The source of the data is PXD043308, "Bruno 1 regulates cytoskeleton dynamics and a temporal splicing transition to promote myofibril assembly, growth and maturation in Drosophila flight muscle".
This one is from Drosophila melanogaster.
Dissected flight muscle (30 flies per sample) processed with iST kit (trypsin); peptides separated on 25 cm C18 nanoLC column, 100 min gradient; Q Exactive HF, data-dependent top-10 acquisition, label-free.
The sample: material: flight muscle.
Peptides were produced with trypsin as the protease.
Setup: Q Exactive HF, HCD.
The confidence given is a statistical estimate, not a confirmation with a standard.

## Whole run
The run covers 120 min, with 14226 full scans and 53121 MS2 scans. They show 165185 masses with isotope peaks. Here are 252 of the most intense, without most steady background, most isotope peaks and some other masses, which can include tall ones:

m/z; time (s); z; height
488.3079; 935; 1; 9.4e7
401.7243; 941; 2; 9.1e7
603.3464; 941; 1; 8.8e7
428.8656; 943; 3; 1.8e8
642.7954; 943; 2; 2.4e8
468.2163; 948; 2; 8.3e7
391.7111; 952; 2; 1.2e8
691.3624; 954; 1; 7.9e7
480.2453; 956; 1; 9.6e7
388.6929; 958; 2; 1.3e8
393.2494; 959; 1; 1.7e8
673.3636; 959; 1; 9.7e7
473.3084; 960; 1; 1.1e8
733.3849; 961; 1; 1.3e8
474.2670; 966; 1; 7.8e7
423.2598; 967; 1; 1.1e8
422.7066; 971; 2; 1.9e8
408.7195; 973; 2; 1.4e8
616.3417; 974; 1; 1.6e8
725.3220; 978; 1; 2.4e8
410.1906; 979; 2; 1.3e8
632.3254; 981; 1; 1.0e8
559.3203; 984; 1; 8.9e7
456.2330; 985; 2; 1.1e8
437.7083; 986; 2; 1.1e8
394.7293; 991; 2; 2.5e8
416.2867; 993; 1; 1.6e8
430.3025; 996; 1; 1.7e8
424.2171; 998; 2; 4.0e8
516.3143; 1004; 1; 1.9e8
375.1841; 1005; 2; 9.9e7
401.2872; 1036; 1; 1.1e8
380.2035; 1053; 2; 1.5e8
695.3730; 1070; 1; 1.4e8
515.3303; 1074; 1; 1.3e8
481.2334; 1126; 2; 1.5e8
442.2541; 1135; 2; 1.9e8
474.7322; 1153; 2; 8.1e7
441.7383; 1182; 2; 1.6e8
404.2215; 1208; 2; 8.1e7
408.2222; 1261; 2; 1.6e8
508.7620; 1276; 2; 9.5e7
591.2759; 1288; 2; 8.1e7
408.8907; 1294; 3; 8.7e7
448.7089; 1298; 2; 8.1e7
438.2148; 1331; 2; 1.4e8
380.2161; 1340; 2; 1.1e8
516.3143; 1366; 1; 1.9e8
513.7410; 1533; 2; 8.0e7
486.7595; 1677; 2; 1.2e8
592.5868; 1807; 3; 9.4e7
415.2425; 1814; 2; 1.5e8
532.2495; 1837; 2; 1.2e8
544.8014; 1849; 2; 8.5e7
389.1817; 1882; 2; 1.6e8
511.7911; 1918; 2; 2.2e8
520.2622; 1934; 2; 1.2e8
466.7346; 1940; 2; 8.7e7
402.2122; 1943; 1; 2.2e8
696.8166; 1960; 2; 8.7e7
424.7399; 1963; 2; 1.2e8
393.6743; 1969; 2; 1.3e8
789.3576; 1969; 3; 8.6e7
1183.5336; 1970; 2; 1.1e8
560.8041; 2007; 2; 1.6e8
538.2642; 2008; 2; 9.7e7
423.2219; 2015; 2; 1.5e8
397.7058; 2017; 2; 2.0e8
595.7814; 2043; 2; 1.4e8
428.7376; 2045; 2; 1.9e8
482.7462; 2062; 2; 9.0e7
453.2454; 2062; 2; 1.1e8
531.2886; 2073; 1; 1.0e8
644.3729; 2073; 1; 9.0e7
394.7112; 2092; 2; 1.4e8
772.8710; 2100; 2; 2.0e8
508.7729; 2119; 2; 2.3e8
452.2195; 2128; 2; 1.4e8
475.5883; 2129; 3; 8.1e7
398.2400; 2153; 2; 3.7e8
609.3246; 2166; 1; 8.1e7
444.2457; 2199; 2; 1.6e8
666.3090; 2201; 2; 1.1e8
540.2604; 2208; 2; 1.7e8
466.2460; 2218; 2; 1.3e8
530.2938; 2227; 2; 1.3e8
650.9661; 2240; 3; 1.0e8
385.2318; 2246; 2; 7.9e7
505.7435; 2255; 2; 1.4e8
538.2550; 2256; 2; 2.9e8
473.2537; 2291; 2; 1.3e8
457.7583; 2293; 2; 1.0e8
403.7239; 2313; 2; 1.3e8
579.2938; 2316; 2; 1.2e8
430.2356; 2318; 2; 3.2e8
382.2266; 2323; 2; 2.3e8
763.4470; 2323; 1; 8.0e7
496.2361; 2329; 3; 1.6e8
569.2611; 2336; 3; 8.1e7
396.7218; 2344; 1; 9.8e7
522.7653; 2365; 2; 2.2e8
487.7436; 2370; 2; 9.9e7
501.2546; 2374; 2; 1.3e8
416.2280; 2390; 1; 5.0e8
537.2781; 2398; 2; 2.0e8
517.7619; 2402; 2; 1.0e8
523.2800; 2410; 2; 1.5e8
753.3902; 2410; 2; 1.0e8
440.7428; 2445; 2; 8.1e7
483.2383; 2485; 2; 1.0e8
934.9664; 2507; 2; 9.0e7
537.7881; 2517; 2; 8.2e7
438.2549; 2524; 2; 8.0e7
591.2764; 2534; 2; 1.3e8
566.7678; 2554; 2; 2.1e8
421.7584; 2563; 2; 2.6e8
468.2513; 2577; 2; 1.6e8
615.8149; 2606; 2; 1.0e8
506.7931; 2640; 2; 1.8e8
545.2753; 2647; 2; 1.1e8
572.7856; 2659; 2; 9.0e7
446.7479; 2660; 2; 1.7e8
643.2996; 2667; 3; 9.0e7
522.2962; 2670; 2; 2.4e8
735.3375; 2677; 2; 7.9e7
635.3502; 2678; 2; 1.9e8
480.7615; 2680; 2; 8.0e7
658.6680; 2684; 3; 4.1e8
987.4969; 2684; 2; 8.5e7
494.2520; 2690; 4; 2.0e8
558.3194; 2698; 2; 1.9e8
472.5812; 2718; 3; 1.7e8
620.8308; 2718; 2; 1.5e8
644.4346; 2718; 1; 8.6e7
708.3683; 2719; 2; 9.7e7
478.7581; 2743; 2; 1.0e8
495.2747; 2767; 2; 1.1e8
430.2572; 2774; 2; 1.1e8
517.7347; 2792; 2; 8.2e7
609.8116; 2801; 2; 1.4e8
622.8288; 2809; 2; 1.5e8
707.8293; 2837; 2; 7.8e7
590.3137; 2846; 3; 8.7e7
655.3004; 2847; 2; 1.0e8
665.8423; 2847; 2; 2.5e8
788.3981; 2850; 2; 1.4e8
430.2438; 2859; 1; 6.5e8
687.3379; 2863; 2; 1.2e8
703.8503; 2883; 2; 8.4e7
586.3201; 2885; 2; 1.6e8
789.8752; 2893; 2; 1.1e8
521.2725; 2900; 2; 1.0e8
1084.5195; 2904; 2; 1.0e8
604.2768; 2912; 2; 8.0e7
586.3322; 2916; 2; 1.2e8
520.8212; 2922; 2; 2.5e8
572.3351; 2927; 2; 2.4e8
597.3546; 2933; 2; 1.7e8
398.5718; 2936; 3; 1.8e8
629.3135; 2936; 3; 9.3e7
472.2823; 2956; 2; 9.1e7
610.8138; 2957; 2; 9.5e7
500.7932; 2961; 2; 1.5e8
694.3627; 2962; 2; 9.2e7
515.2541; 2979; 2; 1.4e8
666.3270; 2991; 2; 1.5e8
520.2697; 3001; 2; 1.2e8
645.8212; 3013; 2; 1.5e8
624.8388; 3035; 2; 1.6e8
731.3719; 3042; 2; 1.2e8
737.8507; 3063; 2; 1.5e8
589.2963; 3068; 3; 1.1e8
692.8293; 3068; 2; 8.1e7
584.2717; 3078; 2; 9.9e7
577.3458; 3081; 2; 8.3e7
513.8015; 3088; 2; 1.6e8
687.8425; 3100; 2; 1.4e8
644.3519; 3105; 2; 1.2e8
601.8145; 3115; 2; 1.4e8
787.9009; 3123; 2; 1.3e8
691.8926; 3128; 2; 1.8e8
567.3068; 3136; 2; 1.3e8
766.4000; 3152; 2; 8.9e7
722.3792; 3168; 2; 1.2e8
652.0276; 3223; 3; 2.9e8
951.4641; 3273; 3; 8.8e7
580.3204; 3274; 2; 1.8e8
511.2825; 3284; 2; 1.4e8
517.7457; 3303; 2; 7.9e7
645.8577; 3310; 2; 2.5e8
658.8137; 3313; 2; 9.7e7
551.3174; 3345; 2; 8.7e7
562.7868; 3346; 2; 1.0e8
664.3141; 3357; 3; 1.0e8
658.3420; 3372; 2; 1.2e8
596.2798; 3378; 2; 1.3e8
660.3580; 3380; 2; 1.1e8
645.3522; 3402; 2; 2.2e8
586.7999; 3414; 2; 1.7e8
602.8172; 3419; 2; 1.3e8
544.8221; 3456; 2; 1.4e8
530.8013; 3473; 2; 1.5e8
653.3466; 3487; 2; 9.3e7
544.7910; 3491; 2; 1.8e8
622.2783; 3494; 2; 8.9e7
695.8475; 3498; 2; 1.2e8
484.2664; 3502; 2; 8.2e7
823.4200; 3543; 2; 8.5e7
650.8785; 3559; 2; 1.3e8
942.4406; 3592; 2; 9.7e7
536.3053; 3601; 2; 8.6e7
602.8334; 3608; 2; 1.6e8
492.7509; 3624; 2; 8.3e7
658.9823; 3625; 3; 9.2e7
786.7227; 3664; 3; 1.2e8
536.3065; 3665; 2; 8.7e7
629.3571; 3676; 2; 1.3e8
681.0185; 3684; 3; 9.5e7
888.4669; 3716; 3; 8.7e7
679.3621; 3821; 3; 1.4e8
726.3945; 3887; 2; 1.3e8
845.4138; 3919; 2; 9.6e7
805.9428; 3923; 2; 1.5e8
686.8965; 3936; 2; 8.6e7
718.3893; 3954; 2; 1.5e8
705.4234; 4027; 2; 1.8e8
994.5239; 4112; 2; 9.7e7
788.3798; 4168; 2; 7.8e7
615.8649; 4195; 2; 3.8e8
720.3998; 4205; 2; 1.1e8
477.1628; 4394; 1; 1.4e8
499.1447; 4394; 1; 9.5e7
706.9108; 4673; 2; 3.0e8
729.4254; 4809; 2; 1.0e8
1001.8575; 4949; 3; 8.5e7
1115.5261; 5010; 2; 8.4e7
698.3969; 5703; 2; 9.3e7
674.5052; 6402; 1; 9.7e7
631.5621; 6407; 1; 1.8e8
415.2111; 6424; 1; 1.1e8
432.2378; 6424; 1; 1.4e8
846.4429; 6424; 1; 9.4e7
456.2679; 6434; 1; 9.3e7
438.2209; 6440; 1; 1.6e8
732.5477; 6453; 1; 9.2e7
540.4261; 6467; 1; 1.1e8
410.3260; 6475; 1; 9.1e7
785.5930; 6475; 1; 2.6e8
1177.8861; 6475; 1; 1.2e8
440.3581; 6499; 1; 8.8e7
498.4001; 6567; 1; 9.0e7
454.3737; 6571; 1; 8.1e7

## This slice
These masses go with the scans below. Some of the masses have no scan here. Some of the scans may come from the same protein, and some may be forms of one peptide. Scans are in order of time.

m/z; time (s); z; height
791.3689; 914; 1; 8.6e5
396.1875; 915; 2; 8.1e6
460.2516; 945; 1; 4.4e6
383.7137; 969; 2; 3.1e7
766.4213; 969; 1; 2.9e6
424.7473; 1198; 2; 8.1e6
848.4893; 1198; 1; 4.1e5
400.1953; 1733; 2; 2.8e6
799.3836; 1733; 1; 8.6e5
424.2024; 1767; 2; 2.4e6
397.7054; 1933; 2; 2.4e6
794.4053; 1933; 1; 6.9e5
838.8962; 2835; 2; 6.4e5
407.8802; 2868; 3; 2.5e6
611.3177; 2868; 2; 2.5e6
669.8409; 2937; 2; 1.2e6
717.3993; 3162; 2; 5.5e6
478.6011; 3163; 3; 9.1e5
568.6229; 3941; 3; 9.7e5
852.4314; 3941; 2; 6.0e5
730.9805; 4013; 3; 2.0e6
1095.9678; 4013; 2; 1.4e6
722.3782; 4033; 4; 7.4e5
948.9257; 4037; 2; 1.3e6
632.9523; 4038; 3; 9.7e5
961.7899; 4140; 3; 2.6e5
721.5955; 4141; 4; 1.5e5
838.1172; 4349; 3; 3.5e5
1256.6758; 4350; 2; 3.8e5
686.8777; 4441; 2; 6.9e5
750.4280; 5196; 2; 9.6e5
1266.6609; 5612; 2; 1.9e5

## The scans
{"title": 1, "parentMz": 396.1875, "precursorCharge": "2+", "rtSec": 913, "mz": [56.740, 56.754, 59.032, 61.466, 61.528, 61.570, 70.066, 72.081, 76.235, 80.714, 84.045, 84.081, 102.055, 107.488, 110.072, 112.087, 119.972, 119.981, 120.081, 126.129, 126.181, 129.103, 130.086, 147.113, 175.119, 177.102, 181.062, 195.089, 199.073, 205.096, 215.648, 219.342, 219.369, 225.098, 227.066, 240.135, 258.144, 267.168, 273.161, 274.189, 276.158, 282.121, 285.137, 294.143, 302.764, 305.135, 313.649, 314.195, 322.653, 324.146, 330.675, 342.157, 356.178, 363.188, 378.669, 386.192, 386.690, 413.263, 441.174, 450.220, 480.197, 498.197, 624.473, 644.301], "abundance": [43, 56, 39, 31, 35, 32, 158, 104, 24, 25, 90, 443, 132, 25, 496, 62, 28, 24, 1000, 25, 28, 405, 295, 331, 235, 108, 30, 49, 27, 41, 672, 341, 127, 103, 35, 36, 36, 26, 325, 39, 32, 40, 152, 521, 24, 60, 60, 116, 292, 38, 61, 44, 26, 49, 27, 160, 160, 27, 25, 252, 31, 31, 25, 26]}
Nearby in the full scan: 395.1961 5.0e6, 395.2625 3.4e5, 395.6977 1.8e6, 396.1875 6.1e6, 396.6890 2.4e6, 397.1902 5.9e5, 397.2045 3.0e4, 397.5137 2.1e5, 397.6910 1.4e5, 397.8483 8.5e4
Assigned peaks: 147.113 is y1 +K | 276.158 is y2 +E | 363.188 is y3 +S | 450.220 is y4 +S | 294.143 is y5²⁺ +H | 644.301 is y6 +G | 322.653 is y6²⁺ | 205.096 is b2 +FG | 342.157 is b3 +H | 129.103 is y1-H2O | 130.086 is y1-NH3 | 258.144 is y2-H2O | 285.137 is y5-H2O²⁺ | 313.649 is y6-H2O²⁺ | 324.146 is b3-H2O | 177.102 is a2 | 195.089 is int(GH) | 225.098 is int(HS) | 282.121 is int(GHS) | 441.174 is int(HSSE) | 84.045 is immonium E-H2O | 84.081 is immonium K-NH3 | 102.055 is immonium E | 110.072 is immonium H | 120.081 is immonium F
Top candidate: FGHSSEK
Confidence in the match: 0.99

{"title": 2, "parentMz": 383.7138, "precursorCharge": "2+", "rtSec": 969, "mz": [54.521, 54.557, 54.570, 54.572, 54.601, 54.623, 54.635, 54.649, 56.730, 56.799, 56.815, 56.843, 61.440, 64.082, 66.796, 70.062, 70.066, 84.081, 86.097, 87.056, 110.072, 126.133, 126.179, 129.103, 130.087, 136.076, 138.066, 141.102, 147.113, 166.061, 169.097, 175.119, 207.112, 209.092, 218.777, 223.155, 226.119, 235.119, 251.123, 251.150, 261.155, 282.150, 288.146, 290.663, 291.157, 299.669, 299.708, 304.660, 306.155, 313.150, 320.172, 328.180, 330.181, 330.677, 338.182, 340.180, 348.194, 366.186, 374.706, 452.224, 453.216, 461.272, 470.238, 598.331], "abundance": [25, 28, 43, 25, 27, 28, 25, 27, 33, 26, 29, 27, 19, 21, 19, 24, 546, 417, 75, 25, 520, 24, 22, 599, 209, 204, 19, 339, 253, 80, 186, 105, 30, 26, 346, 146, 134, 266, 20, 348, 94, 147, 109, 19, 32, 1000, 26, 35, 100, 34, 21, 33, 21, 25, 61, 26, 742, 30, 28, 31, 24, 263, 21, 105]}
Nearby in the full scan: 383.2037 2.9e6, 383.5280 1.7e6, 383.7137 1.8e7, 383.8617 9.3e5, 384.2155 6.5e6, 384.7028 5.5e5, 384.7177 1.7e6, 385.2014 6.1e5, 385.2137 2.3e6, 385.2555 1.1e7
Assigned peaks: 147.113 is y1 +K | 261.155 is y2 +N | 461.272 is y4 +LS | 598.331 is y5 +H | 299.669 is y5²⁺ | 169.097 is b2 +AP | 306.155 is b3 +H | 129.103 is y1-H2O | 130.087 is y1-NH3 | 330.181 is y3-H2O | 290.663 is y5-H2O²⁺ | 291.157 is y5-NH3²⁺ | 288.146 is b3-H2O | 141.102 is a2 | 374.706 is prec-H2O²⁺ | 223.155 is int(HL-CO) | 235.119 is int(PH) | 251.150 is int(HL) | 320.172 is int(HLS-H2O) | 338.182 is int(HLS) | 452.224 is int(HLSN) | 70.066 is immonium P | 84.081 is immonium K-NH3 | 86.097 is immonium L/I | 87.056 is immonium N | 110.072 is immonium H
Top candidate: APHLSNK
Confidence in the match: 0.98

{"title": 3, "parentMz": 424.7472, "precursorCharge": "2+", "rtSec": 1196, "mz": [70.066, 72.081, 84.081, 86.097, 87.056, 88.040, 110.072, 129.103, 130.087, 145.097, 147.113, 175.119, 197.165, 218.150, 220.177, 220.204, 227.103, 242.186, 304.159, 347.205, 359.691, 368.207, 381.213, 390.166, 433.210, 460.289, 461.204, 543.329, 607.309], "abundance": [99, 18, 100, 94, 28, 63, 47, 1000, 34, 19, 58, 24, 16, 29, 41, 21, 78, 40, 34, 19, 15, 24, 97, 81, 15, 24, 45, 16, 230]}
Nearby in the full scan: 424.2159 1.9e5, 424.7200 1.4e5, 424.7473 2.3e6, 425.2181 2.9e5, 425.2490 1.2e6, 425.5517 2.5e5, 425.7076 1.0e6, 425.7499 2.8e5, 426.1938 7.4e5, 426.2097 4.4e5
Assigned peaks: 147.113 is y1 +K | 218.150 is y2 +A | 381.213 is y3 +Y | 607.309 is y5 +PE | 304.159 is y5²⁺ | 368.207 is y6²⁺ +K | 242.186 is b2 +LK | 129.103 is y1-H2O | 130.087 is y1-NH3 | 359.691 is y6-NH3²⁺ | 390.166 is int(PEY) | 461.204 is int(PEYA) | 70.066 is immonium P | 84.081 is immonium K-NH3 | 86.097 is immonium L/I
Top candidate: LKPEYAK
Confidence in the match: 0.90

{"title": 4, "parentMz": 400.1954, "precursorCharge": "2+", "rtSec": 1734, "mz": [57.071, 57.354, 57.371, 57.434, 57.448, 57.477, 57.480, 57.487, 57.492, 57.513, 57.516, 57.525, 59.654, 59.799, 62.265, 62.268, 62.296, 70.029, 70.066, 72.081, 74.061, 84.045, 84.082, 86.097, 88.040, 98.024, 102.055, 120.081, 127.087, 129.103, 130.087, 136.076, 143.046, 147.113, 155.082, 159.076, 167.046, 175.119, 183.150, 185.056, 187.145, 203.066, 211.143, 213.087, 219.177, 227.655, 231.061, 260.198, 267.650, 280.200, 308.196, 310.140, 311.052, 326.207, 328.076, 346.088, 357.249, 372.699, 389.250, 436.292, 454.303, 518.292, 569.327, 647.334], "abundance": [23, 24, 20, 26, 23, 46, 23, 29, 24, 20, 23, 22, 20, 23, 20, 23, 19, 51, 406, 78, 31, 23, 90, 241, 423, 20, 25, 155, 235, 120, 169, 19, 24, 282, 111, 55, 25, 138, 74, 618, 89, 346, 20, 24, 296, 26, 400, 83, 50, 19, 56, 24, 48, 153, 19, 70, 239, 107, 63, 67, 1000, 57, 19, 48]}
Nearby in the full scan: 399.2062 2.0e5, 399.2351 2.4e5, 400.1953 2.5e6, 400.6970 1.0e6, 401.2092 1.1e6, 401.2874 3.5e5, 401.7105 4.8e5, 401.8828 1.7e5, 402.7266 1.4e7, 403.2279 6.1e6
Assigned peaks: 147.113 is y1 +K | 260.198 is y2 +I | 357.249 is y3 +P | 454.303 is y4 +P | 227.655 is y4²⁺ | 569.327 is y5 +D | 231.061 is b2 +DD | 346.088 is b3 +D | 129.103 is y1-H2O | 130.087 is y1-NH3 | 436.292 is y4-H2O | 328.076 is b3-H2O | 88.040 is a1 | 203.066 is a2 | 183.150 is int(PI-CO) | 211.143 is int(PI) | 213.087 is int(DP) | 308.196 is int(PPI) | 310.140 is int(DPP) | 70.066 is immonium P | 84.082 is immonium K-NH3 | 86.097 is immonium L/I
Top candidate: DDDPPIK
Confidence in the match: 0.99

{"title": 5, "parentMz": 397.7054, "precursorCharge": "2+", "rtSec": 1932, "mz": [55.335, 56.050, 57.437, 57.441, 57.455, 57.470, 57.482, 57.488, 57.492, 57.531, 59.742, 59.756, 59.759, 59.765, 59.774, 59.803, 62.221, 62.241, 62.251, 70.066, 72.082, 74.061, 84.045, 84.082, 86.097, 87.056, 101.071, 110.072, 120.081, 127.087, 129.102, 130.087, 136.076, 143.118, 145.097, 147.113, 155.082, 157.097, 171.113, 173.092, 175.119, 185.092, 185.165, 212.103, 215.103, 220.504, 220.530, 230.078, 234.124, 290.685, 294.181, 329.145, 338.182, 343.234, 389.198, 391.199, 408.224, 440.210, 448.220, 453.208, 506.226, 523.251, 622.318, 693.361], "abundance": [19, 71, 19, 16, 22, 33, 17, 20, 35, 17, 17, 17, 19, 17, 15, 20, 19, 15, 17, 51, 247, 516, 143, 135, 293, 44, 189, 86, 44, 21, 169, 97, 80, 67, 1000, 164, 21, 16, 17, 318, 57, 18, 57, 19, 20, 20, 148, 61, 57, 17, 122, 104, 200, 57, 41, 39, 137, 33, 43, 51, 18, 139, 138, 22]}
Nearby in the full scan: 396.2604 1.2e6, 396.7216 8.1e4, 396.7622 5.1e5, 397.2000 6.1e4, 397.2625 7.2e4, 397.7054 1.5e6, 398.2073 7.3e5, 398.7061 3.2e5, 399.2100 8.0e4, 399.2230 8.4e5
Assigned peaks: 147.113 is y1 +K | 294.181 is y2 +F | 408.224 is y3 +N | 523.251 is y4 +D | 622.318 is y5 +V | 693.361 is y6 +A | 173.092 is b2 +TA | 129.102 is y1-H2O | 130.087 is y1-NH3 | 391.199 is y3-NH3 | 506.226 is y4-NH3 | 155.082 is b2-H2O | 74.061 is a1 | 145.097 is a2 | 143.118 is int(AV-CO) | 171.113 is int(AV) | 215.103 is int(VD) | 230.078 is int(DN) | 329.145 is int(VDN) | 72.082 is immonium V | 84.082 is immonium K-NH3 | 87.056 is immonium N | 120.081 is immonium F
Top candidate: TAVDNFK
Confidence in the match: 0.99

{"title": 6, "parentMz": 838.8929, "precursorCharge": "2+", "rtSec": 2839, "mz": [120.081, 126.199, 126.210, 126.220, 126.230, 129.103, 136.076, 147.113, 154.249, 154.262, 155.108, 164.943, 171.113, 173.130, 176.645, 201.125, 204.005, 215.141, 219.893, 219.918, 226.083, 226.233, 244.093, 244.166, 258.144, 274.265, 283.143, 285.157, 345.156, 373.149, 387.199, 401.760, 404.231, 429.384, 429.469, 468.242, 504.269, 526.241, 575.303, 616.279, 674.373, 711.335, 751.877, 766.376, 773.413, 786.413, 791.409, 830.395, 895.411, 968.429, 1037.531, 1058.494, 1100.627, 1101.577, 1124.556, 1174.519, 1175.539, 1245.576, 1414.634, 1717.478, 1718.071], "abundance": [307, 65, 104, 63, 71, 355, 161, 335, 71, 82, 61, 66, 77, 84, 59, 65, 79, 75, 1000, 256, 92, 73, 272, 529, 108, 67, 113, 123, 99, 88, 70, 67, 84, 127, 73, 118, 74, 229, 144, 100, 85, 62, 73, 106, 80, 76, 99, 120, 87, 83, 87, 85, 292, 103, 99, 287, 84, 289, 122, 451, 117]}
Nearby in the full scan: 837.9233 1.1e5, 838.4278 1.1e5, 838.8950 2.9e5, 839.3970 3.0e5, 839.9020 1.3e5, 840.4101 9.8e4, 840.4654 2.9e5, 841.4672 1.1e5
Assigned peaks: 147.113 is y1 +K | 244.166 is y2 +P | 1174.519 is y11 | 1245.576 is y12 +A | 171.113 is b2 +LG | 285.157 is b3 +N | 129.103 is y1-H2O | 120.081 is immonium F
Top candidate: LGNFAGAEDTENVDPK
Confidence in the match: 0.85

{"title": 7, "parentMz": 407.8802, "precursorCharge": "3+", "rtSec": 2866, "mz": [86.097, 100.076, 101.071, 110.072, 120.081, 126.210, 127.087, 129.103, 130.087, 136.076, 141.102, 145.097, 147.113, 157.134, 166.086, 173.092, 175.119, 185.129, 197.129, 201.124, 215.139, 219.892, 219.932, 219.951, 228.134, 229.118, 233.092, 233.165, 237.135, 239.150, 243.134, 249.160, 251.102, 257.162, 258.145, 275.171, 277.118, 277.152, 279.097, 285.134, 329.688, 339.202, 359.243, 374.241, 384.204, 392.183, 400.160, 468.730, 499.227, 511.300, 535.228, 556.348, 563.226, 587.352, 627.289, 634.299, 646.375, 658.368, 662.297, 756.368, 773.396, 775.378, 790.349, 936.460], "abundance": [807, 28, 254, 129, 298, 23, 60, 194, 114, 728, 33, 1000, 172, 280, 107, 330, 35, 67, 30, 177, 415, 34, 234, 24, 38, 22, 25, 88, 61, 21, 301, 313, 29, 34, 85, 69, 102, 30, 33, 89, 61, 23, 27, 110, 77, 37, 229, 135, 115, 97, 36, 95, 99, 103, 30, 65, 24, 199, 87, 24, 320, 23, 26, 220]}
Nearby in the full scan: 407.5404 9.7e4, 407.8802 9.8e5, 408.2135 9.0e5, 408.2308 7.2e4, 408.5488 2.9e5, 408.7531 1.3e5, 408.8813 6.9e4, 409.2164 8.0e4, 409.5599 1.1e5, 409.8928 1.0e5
Assigned peaks: 147.113 is y1 +K | 275.171 is y2 +Q | 374.241 is y3 +V | 511.300 is y4 +H | 658.368 is y5 +F | 329.688 is y5²⁺ | 773.396 is y6 +D | 936.460 is y7 +Y | 468.730 is y7²⁺ | 173.092 is b2 +TA | 129.103 is y1-H2O | 130.087 is y1-NH3 | 257.162 is y2-H2O | 258.145 is y2-NH3 | 756.368 is y6-NH3 | 145.097 is a2 | 157.134 is int(AL-CO) | 185.129 is int(AL) | 228.134 is int(VQ) | 237.135 is int(HV) | 251.102 is int(YD-CO) | 279.097 is int(YD) | 285.134 is int(FH) | 384.204 is int(FHV) | 392.183 is int(LYD) | 400.160 is int(DFH) | 563.226 is int(YDFH) | 86.097 is immonium L/I | 101.071 is immonium Q | 110.072 is immonium H | 120.081 is immonium F | 136.076 is immonium Y
Top candidate: TALYDFHVQK
Confidence in the match: 0.99

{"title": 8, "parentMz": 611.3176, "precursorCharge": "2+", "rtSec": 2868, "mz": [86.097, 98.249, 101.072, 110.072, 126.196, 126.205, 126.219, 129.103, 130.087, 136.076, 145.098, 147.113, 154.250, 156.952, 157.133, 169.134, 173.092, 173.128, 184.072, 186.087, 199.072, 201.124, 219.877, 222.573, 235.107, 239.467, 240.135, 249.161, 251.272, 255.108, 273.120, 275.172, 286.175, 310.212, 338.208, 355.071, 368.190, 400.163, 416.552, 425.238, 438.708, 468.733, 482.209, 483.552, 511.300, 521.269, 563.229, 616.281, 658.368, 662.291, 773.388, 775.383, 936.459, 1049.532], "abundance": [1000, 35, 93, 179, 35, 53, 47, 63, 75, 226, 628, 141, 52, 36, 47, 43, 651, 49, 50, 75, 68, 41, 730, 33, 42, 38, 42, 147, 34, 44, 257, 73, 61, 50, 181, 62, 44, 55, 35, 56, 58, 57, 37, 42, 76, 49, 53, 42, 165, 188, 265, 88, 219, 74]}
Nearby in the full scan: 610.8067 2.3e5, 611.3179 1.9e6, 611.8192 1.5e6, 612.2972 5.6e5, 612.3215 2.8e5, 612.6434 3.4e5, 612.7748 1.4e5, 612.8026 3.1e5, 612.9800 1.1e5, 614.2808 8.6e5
Same neutral mass as scan 7, in a different charge state and at about the same time. Shared peaks include that scan's b2, y1, y2, y4, y5, y6, y7 and y7²⁺.
Assigned peaks: 147.113 is y1 +K | 275.172 is y2 +Q | 511.300 is y4 +HV | 658.368 is y5 +F | 773.388 is y6 +D | 936.459 is y7 +Y | 468.733 is y7²⁺ | 173.092 is b2 +TA | 286.175 is b3 +L | 129.103 is y1-H2O | 130.087 is y1-NH3 | 145.098 is a2 | 400.163 is int(DFH) | 563.229 is int(YDFH) | 86.097 is immonium L/I | 101.072 is immonium Q | 110.072 is immonium H | 136.076 is immonium Y
Top candidate: TALYDFHVQK
Confidence in the match: 0.99

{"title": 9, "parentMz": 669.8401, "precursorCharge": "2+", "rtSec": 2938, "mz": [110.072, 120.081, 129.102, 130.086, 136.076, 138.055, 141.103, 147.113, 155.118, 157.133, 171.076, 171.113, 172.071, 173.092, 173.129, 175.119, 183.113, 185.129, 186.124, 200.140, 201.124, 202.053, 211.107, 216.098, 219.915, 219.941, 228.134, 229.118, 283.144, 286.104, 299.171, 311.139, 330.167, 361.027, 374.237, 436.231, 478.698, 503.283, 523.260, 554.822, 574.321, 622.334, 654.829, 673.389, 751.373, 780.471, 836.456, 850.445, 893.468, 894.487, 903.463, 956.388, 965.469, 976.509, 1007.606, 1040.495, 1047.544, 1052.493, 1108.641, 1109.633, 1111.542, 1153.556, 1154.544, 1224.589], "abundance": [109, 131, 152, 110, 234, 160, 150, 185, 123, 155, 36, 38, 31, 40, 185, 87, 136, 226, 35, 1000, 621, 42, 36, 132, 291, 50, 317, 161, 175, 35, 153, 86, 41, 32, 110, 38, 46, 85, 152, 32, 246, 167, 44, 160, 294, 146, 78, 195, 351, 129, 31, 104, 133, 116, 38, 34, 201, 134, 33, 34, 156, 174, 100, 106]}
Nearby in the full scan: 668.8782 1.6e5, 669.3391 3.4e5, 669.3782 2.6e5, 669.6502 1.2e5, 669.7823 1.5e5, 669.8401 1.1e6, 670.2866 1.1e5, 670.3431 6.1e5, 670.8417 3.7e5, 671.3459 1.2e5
Assigned peaks: 147.113 is y1 +K | 374.237 is y3 +NL | 503.283 is y4 +E | 574.321 is y5 +A | 673.389 is y6 +V | 836.456 is y7 +Y | 893.468 is y8 +G | 1040.495 is y9 +M[+15.9949] | 1111.542 is y10 +A | 228.134 is b2 +NI | 299.171 is b3 +A | 129.102 is y1-H2O | 130.086 is y1-NH3 | 976.509 is y9-CH4SO | 1047.544 is y10-CH4SO | 211.107 is b2-NH3 | 200.140 is a2 | 136.076 is immonium Y
Top candidate: NIAM[+15.9949]GYVAENLK
Confidence in the match: 0.99

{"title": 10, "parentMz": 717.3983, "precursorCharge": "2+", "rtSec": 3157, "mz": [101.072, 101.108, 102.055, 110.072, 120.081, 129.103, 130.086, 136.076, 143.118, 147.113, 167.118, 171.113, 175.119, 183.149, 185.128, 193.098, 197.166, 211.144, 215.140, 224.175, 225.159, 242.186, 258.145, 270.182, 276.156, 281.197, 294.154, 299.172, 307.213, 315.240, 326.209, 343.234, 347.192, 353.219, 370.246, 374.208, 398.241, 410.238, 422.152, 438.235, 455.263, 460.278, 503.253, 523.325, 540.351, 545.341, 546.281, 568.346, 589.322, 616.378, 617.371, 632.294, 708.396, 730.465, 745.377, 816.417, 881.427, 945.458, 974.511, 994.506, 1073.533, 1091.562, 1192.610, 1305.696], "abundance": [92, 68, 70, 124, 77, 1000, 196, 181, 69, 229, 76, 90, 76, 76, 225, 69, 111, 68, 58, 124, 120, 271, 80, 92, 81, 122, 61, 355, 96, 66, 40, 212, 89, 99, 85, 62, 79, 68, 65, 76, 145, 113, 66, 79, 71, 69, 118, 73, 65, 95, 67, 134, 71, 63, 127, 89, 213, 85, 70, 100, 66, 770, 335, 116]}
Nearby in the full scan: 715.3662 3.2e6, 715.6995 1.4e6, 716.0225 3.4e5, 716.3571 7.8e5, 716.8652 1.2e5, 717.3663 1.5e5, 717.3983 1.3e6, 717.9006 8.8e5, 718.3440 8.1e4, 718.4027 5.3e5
Assigned peaks: 147.113 is y1 +K | 276.156 is y2 +Q[+0.9840] | 347.192 is y3 +A | 460.278 is y4 +L | 589.322 is y5 +E | 881.427 is y7 +YE | 994.506 is y8 +I | 1091.562 is y9 +P | 546.281 is y9²⁺ | 1192.610 is y10 +T | 1305.696 is y11 +L | 242.186 is b2 +KL | 343.234 is b3 +T | 974.511 is b8 | 129.103 is y1-H2O | 130.086 is y1-NH3 | 258.145 is y2-H2O | 224.175 is b2-H2O | 225.159 is b2-NH3 | 326.209 is b3-NH3 | 101.108 is a1 | 315.240 is a3 | 708.396 is prec-H2O²⁺ | 183.149 is int(PI-CO) | 185.128 is int(LA) | 211.144 is int(PI) | 215.140 is int(LT) | 374.208 is int(PIY) | 503.253 is int(PIYE) | 632.294 is int(PIYEE) | 745.377 is int(PIYEEL) | 102.055 is immonium E | 136.076 is immonium Y
Top candidate: KLTPIYEELAQ[+0.9840]K
Confidence in the match: 0.99

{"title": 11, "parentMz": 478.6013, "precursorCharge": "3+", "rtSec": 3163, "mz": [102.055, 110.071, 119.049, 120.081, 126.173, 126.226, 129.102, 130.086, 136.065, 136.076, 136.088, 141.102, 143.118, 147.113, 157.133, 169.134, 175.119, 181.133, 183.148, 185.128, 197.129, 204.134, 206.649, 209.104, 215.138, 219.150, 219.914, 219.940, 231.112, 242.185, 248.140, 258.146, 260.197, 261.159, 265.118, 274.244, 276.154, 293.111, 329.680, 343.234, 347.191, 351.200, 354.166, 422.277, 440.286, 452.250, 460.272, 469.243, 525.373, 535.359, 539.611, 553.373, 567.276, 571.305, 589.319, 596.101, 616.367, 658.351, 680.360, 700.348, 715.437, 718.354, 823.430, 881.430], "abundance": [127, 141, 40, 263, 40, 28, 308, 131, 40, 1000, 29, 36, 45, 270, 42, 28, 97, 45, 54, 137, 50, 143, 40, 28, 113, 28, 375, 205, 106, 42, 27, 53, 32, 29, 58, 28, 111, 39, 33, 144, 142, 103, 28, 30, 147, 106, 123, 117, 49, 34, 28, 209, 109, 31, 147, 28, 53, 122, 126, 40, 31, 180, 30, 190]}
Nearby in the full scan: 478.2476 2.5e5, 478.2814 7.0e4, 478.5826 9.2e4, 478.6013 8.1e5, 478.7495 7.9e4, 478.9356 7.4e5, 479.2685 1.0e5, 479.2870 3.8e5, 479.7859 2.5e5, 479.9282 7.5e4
The same neutral mass as scan 10, at another charge and at about the same time. Shared peaks include that scan's b2, b3, y1, y2, y3, y4, y5 and y7.
Assigned peaks: 147.113 is y1 +K | 276.154 is y2 +Q[+0.9840] | 347.191 is y3 +A | 460.272 is y4 +L | 589.319 is y5 +E | 718.354 is y6 +E | 881.430 is y7 +Y | 242.185 is b2 +KL | 343.234 is b3 +T | 440.286 is b4 +P | 553.373 is b5 +I | 129.102 is y1-H2O | 130.086 is y1-NH3 | 258.146 is y2-H2O | 571.305 is y5-H2O | 700.348 is y6-H2O | 422.277 is b4-H2O | 535.359 is b5-H2O | 525.373 is a5 | 157.133 is int(LA-CO) | 185.128 is int(LA) | 197.129 is int(LT-H2O) | 215.138 is int(LT) | 265.118 is int(YE-CO) | 293.111 is int(YE) | 102.055 is immonium E | 136.076 is immonium Y
Top candidate: KLTPIYEELAQ[+0.9840]K
Confidence in the match: 0.99

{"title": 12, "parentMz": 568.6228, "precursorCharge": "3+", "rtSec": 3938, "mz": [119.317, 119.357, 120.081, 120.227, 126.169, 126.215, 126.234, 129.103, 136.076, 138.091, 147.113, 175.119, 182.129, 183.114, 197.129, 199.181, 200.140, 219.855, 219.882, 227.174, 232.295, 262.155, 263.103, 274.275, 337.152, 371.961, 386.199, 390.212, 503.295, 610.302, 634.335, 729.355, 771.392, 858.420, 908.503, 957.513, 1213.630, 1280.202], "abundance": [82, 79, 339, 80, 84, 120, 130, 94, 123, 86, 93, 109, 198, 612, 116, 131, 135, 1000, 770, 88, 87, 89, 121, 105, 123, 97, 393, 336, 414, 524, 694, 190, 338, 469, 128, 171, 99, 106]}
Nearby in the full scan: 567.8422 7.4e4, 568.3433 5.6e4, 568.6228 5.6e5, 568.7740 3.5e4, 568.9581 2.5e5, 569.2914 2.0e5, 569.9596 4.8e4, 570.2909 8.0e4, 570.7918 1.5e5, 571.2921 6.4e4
Assigned peaks: 175.119 is y1 +R | 262.155 is y2 +S | 390.212 is y3 +Q | 503.295 is y4 +L | 634.335 is y5 +M | 771.392 is y6 +H | 386.199 is y6²⁺ | 858.420 is y7 +S | 610.302 is y10²⁺ +FDV | 729.355 is b7-H2O | 200.140 is a2 | 263.103 is int(FD) | 120.081 is immonium F
Top candidate: QVGSIFDVSHMLQSR
Confidence in the match: 0.99

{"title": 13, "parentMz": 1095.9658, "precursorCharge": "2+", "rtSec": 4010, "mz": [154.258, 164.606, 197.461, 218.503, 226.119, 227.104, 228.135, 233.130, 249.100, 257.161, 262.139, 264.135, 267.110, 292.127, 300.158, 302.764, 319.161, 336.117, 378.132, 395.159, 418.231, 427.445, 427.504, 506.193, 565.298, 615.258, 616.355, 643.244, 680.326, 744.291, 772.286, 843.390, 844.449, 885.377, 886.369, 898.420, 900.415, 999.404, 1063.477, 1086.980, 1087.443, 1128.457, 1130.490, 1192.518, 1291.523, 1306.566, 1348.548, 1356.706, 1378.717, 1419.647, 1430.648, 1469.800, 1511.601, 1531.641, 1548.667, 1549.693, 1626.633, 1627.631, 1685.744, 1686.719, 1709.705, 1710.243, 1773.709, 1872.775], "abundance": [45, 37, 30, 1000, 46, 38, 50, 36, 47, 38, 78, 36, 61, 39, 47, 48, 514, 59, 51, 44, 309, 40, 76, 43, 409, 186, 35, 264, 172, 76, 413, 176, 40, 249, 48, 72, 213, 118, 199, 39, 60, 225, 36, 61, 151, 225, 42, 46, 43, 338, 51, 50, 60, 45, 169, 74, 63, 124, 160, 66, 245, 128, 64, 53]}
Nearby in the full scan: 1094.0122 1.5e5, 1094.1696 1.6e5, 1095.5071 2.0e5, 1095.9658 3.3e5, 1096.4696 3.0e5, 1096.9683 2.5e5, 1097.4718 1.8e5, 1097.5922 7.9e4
Assigned peaks: 262.139 is y2 +DK | 319.161 is y3 +G | 418.231 is y4 +V | 565.298 is y5 +F | 680.326 is y6 +D | 843.390 is y7 +Y | 900.415 is y8 +G | 1063.477 is y9 +Y | 1192.518 is y10 +E | 1306.566 is y11 +N | 1419.647 is y12 +L | 1548.667 is y13 +E | 1685.744 is y14 +H | 378.132 is b3 +DDF | 506.193 is b4 +Q | 643.244 is b5 +H | 772.286 is b6 +E | 885.377 is b7 +L | 999.404 is b8 +N | 1128.457 is b9 +E | 1291.523 is b10 +Y | 1348.548 is b11 +G | 1511.601 is b12 +Y | 1626.633 is b13 +D | 1773.709 is b14 +F | 1872.775 is b15 +V | 1531.641 is y13-NH3 | 744.291 is a6 | 1086.980 is prec-H2O²⁺ | 1087.443 is prec-NH3²⁺ | 228.135 is int(LN) | 249.100 is int(HE-H2O) | 267.110 is int(HE) | 336.117 is int(GYD) | 1627.631 is b13 M+1
Top candidate: DDFQHELNEYGYDFVGDK
Confidence in the match: 0.99

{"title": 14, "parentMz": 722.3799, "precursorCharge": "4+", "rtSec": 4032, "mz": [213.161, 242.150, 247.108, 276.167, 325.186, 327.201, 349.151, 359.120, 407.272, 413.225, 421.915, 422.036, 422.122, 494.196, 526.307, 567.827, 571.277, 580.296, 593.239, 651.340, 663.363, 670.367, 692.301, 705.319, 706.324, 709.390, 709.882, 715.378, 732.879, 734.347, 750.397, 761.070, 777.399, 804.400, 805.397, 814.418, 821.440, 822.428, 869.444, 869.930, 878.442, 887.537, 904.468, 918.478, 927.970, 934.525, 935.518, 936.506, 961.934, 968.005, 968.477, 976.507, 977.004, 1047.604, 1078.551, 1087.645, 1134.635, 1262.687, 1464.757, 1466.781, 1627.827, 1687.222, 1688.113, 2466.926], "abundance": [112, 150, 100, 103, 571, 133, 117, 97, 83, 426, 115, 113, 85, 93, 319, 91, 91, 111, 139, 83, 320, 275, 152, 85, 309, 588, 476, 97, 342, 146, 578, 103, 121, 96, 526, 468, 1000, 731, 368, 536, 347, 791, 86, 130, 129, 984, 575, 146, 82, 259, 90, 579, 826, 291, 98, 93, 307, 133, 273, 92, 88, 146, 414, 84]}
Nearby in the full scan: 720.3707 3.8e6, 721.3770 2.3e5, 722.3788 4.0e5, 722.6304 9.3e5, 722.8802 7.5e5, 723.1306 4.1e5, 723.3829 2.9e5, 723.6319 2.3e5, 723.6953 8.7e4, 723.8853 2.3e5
Assigned peaks: 276.167 is y2 +TR | 413.225 is y3 +H | 526.307 is y4 +L | 663.363 is y5 +H | 750.397 is y6 +S | 821.440 is y7 +A | 934.525 is y8 +I | 1047.604 is y9 +I | 1134.635 is y10 +S | 567.827 is y10²⁺ | 1262.687 is y11 +Q | 1464.757 is y13 +SD | 732.879 is y13²⁺ | 1627.827 is y14 +Y | 814.418 is y14²⁺ | 878.442 is y15²⁺ +Q | 927.970 is y16²⁺ +V | 976.507 is y17²⁺ +P | 651.340 is y17³⁺ | 213.161 is b2 +IV | 327.201 is b3 +N | 822.428 is b8 | 869.444 is y15-H2O²⁺ | 869.930 is y15-NH3²⁺ | 968.005 is y17-NH3²⁺ | 571.277 is b6-NH3 | 734.347 is b7-NH3 | 804.400 is b8-H2O | 805.397 is b8-NH3 | 918.478 is b9-NH3 | 325.186 is int(PVQ) | 349.151 is int(GGYA) | 977.004 is y17²⁺ M+1
Top candidate: IVNFGGYALPVQYSDQSIIASHLHTR
Confidence in the match: 0.99

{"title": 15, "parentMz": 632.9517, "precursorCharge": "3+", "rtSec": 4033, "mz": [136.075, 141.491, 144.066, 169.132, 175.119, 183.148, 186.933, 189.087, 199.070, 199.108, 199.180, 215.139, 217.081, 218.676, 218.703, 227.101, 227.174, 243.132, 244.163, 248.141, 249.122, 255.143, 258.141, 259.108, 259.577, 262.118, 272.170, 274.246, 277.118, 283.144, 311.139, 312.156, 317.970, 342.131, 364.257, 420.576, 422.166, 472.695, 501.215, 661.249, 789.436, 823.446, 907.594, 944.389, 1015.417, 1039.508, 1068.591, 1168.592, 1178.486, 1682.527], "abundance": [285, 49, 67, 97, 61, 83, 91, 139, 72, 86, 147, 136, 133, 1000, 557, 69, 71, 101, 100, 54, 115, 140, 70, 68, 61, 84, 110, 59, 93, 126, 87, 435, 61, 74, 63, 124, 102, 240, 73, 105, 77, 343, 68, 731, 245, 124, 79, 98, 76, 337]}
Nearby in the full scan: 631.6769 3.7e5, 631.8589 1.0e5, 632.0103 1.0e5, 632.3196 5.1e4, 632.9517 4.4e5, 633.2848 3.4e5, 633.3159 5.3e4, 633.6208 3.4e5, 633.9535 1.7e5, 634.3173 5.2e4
Assigned peaks: 501.215 is y4 | 661.249 is y5 +C[+57.0215] | 944.389 is y7 +PW | 472.695 is y7²⁺ | 1015.417 is y8 +A | 1178.486 is y9 +Y | 217.081 is b2 +DT | 199.070 is b2-H2O | 312.156 is b3-H2O | 189.087 is a2 | 136.075 is immonium Y
Top candidate: DTLIEFYAPWC[+57.0215]GHC[+57.0215]K
Confidence in the match: 0.90

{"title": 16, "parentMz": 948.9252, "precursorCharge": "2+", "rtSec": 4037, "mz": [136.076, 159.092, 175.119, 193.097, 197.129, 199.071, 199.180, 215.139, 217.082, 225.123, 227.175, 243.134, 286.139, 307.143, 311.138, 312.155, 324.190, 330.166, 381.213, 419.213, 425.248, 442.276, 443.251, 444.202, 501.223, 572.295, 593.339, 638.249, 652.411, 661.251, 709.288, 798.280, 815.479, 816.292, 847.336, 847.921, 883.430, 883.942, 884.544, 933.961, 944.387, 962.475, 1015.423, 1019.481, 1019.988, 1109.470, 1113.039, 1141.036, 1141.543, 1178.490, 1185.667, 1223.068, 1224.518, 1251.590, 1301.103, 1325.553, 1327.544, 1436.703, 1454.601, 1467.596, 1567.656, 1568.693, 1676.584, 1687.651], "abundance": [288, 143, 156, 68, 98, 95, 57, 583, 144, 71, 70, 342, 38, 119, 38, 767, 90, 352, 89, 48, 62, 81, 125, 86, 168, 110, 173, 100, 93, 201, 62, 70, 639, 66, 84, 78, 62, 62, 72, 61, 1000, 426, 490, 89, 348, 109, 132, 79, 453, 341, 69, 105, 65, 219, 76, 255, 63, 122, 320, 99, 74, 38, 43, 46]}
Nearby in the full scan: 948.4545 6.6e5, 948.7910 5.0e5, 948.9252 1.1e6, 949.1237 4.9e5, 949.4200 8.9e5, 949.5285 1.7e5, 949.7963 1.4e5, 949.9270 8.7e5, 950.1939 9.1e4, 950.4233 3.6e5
The same neutral mass as scan 15, in a different charge state and at about the same time. The peaks in common include that scan's b2, y4, y5, y7, y8 and y9.
Assigned peaks: 307.143 is y2 +C[+57.0215]K | 444.202 is y3 +H | 501.223 is y4 +G | 661.251 is y5 +C[+57.0215] | 847.336 is y6 +W | 944.387 is y7 +P | 1015.423 is y8 +A | 1178.490 is y9 +Y | 1325.553 is y10 +F | 1454.601 is y11 +E | 217.082 is b2 +DT | 330.166 is b3 +L | 443.251 is b4 +I | 572.295 is b5 +E | 199.071 is b2-H2O | 312.155 is b3-H2O | 197.129 is int(TL-H2O) | 199.180 is int(LI-CO) | 215.139 is int(TL) | 227.175 is int(LI) | 311.138 is int(FY) | 638.249 is int(PWC[+57.0215]GH) | 798.280 is int(PWC[+57.0215]GHC[+57.0215]) | 136.076 is immonium Y | 159.092 is immonium W
Top candidate: DTLIEFYAPWC[+57.0215]GHC[+57.0215]K
Confidence in the match: 0.99
Likely interfering peptide: EIVGYGWNGTAC[+57.0215]YADRVDYPLPAVR, 3+, precursor 948.13. Ions: 175.119 is y1 | 243.134 is b2 | 442.276 is y4 | 652.411 is y6 | 815.479 is y7 | 1185.667 is y10

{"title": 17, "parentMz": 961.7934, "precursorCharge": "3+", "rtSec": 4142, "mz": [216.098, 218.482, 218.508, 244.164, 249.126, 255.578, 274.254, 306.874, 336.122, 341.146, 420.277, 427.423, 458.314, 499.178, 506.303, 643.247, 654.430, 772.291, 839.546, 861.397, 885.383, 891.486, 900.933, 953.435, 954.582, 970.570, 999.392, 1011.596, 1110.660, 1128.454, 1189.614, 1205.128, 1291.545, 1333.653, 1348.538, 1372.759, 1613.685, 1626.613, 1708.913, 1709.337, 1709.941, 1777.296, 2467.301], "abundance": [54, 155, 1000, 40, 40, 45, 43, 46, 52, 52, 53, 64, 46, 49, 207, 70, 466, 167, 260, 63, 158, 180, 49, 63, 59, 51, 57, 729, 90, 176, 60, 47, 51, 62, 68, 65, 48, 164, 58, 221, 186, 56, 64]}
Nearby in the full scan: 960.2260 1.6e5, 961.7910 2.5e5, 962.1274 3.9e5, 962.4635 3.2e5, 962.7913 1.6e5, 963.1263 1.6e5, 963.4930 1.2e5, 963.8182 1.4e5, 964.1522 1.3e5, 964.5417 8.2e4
Relative to scan 13, this peptide measures about 692.44 Da heavier. Shared peaks include that scan's b5, b6, b7, b9, b10, b11 and b13. Shifted by that mass: scan 13's y2 to 954.582 (y8 here), y3 to 1011.596 (y9 here), y4 to 1110.660 (y10 here), y6 to 1372.759 (y12 here).
Assigned peaks: 458.314 is y4 | 654.430 is y6 +PV | 839.546 is y7 +K[+57.0215] | 420.277 is y7²⁺ | 954.582 is y8 +D | 1011.596 is y9 +G | 506.303 is y9²⁺ | 1110.660 is y10 +V | 1372.759 is y12 +DF | 1189.614 is y20²⁺ | 643.247 is b5 | 772.291 is b6 +E | 885.383 is b7 +L | 1128.454 is b9 +NE | 1291.545 is b10 +Y | 1348.538 is b11 +G | 1626.613 is b13 +YD | 336.122 is int(GYD)
Top candidate: DDFQHELNEYGYDFVGDK[+57.0215]PVVLAR
Confidence in the match: 0.90

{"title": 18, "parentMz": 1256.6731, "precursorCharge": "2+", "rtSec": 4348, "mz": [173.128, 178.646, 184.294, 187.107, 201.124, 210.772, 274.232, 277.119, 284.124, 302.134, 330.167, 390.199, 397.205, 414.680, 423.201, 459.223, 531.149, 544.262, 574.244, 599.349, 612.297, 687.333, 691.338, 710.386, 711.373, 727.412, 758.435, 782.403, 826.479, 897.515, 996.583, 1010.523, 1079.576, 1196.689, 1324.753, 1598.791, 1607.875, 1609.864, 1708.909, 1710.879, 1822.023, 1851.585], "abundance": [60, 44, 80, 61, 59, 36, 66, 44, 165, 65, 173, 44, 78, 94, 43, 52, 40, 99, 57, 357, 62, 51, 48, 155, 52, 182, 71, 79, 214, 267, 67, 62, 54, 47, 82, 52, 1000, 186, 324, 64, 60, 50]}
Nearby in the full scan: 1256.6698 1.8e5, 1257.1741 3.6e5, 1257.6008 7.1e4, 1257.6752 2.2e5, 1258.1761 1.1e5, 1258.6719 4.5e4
Assigned peaks: 599.349 is y6 | 727.412 is y7 +Q | 826.479 is y8 +V | 897.515 is y9 +A | 996.583 is y10 +V | 1196.689 is y12 +SL | 1324.753 is y13 +Q | 1607.875 is y16 +PAD | 1708.909 is y17 +T | 1822.023 is y18 +L | 302.134 is b3 +DVS | 544.262 is b5 +IE | 691.338 is b6 +F | 201.124 is y2-NH3 | 710.386 is y7-NH3 | 284.124 is b3-H2O | 397.205 is b4-H2O | 1598.791 is b15-NH3 | 187.107 is a2 | 277.119 is int(EF) | 330.167 is int(SIE) | 390.199 is int(IEF) | 612.297 is int(PADQSL)
Top candidate: DVSIEFLTPADQSLVAVQGPQVAK
Confidence in the match: 0.99

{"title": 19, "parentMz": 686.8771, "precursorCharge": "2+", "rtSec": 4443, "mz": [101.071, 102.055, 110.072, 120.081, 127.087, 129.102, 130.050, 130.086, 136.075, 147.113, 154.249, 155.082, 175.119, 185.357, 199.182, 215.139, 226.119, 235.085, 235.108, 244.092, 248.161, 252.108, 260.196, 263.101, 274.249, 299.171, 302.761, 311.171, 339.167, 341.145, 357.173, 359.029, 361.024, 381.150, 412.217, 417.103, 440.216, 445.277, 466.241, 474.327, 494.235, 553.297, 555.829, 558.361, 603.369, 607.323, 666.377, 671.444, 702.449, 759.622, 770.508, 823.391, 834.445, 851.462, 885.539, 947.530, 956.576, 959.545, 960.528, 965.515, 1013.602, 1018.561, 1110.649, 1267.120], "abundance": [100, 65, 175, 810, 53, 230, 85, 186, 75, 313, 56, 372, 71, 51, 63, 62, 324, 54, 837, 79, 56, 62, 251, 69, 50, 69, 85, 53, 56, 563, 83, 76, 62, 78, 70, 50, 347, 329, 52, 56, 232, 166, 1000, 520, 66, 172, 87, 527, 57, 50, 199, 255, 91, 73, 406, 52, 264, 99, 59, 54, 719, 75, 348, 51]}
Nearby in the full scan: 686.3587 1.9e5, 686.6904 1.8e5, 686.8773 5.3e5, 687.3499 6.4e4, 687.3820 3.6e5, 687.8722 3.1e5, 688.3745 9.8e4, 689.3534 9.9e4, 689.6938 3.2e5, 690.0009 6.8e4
Assigned peaks: 147.113 is y1 +K | 260.196 is y2 +L | 445.277 is y4 +GQ | 558.361 is y5 +L | 671.444 is y6 +I | 770.508 is y7 +V | 885.539 is y8 +D | 956.576 is y9 +A | 1013.602 is y10 +G | 1110.649 is y11 +P | 555.829 is y11²⁺ | 263.101 is b2 +DF | 129.102 is y1-H2O | 130.086 is y1-NH3 | 235.108 is a2 | 127.087 is int(PG-CO) | 155.082 is int(PG) | 226.119 is int(PGA) | 244.092 is int(GAD) | 299.171 is int(LGQ) | 341.145 is int(PGAD) | 440.216 is int(PGADV) | 553.297 is int(PGADVI) | 101.071 is immonium Q | 120.081 is immonium F
Top candidate: DFPGADVILGQLK
Confidence in the match: 0.99

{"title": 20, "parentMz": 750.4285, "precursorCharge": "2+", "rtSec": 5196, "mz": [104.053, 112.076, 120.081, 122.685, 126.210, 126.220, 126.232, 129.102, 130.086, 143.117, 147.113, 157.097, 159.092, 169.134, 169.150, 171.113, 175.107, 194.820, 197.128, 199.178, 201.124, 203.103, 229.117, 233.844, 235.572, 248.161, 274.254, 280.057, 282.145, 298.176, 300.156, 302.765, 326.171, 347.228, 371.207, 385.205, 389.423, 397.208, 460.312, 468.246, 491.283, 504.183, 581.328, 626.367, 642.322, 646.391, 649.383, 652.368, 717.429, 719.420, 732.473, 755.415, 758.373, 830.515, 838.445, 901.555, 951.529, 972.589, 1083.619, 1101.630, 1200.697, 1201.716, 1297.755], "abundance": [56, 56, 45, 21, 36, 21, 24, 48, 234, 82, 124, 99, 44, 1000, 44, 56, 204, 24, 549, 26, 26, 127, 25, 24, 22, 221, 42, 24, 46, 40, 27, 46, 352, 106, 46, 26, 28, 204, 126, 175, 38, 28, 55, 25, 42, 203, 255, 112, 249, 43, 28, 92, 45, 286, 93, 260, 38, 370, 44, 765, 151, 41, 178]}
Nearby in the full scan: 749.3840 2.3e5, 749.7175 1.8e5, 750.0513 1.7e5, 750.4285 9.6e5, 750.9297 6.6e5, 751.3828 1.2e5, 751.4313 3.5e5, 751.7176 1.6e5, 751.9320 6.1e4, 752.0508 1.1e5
Assigned peaks: 147.113 is y1 +K | 248.161 is y2 +T | 347.228 is y3 +V | 460.312 is y4 +L | 646.391 is y5 +W | 717.429 is y6 +A | 830.515 is y7 +L | 901.555 is y8 +A | 972.589 is y9 +A | 1101.630 is y10 +E | 1200.697 is y11 +V | 1297.755 is y12 +P | 649.383 is y12²⁺ | 203.103 is b2 +TT | 300.156 is b3 +P | 129.102 is y1-H2O | 130.086 is y1-NH3 | 1083.619 is y10-H2O | 282.145 is b3-H2O | 175.107 is a2 | 169.134 is int(PV-CO) | 197.128 is int(PV) | 201.124 is int(VT) | 229.117 is int(VE) | 298.176 is int(TPV) | 326.171 is int(PVE) | 371.207 is int(LAW) | 397.208 is int(PVEA) | 468.246 is int(PVEAA) | 581.328 is int(PVEAAL) | 159.092 is immonium W
Top candidate: TTPVEAALAWLVTK
Confidence in the match: 0.99

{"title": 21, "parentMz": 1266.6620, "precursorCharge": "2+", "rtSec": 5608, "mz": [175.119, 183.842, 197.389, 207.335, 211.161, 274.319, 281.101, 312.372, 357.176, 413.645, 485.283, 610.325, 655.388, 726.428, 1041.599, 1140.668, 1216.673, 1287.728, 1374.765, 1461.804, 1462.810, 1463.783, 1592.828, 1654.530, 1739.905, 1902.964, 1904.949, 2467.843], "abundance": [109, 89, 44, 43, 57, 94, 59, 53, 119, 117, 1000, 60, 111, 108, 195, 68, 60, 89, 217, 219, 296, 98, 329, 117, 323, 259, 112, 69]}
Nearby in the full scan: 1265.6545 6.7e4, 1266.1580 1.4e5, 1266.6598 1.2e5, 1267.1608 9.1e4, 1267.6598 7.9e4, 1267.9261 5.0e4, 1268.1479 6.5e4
Assigned peaks: 175.119 is y1 +R | 485.283 is y4 +PNV | 655.388 is y6 +GI | 726.428 is y7 +A | 1041.599 is y10 +TTL | 1140.668 is y11 +V | 1287.728 is y12 +F | 1374.765 is y13 +S | 1461.804 is y14 +S | 1592.828 is y15 +M | 1739.905 is y16 +F | 1902.964 is y17 +Y | 610.325 is b6-H2O | 357.176 is int(LDQ) | 1462.810 is y14 M+1
Top candidate: ASLDQLYFMSSFVTTLAGIPNVR selected as M+2
Confidence in the match: 0.99

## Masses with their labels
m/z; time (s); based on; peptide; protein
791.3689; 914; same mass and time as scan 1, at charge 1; FGHSSEK; Protein disulfide-isomerase (Q9TWZ1)
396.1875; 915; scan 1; FGHSSEK; Protein disulfide-isomerase (Q9TWZ1)
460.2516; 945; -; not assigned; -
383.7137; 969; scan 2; APHLSNK; Protein disulfide-isomerase (Q9TWZ1)
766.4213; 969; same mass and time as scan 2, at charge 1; APHLSNK; Protein disulfide-isomerase (Q9TWZ1)
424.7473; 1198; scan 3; LKPEYAK; Protein disulfide-isomerase (Q9TWZ1)
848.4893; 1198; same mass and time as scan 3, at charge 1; LKPEYAK; Protein disulfide-isomerase (Q9TWZ1)
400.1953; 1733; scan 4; DDDPPIK; Protein disulfide-isomerase (Q9TWZ1)
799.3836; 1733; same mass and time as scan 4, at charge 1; DDDPPIK; Protein disulfide-isomerase (Q9TWZ1)
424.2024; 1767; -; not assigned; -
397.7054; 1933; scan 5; TAVDNFK; Gcst
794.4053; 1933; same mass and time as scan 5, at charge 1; TAVDNFK; Gcst
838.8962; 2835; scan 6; LGNFAGAEDTENVDPK; Uncharacterized protein, isoform F (M9PHV4)
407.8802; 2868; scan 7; TALYDFHVQK; Gcst
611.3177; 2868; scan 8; TALYDFHVQK; Gcst
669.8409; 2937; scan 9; NIAM[+15.9949]GYVAENLK; Gcst
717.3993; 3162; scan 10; KLTPIYEELAQ[+0.9840]K; Protein disulfide-isomerase (Q9TWZ1)
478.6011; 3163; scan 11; KLTPIYEELAQ[+0.9840]K; Protein disulfide-isomerase (Q9TWZ1)
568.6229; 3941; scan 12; QVGSIFDVSHMLQSR; Gcst
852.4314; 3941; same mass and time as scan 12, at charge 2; QVGSIFDVSHMLQSR; Gcst
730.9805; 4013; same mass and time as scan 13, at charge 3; DDFQHELNEYGYDFVGDK; Protein disulfide-isomerase (Q9TWZ1)
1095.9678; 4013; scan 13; DDFQHELNEYGYDFVGDK; Protein disulfide-isomerase (Q9TWZ1)
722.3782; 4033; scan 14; IVNFGGYALPVQYSDQSIIASHLHTR; Gcst
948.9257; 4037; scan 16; DTLIEFYAPWC[+57.0215]GHC[+57.0215]K; Protein disulfide-isomerase (Q9TWZ1)
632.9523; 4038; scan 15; DTLIEFYAPWC[+57.0215]GHC[+57.0215]K; Protein disulfide-isomerase (Q9TWZ1)
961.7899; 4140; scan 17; DDFQHELNEYGYDFVGDK[+57.0215]PVVLAR; Protein disulfide-isomerase (Q9TWZ1)
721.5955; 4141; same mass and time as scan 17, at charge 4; DDFQHELNEYGYDFVGDK[+57.0215]PVVLAR; Protein disulfide-isomerase (Q9TWZ1)
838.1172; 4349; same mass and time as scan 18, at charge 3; DVSIEFLTPADQSLVAVQGPQVAK; Gcst
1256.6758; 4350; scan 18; DVSIEFLTPADQSLVAVQGPQVAK; Gcst
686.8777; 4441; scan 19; DFPGADVILGQLK; Gcst
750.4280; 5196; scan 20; TTPVEAALAWLVTK; Gcst
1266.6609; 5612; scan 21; ASLDQLYFMSSFVTTLAGIPNVR selected as M+2; Gcst

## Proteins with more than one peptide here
- Scans 1, 2, 3, 4, 10, 11, 13, 15, 16 and 17: 8 peptides of Protein disulfide-isomerase (Q9TWZ1). These scans cover residues 57-63, 70-76, 182-188, 205-211, 296-319 and 384-410 of its 489 residues.
- Scans 5, 7, 8, 9, 12, 14, 18, 19, 20 and 21: 9 peptides of Aminomethyltransferase (Gcst, Q5BII9). These scans cover residues 32-41, 45-85, 155-161, 166-189, 199-221, 283-296, 303-315 and 363-374 of its 409 residues.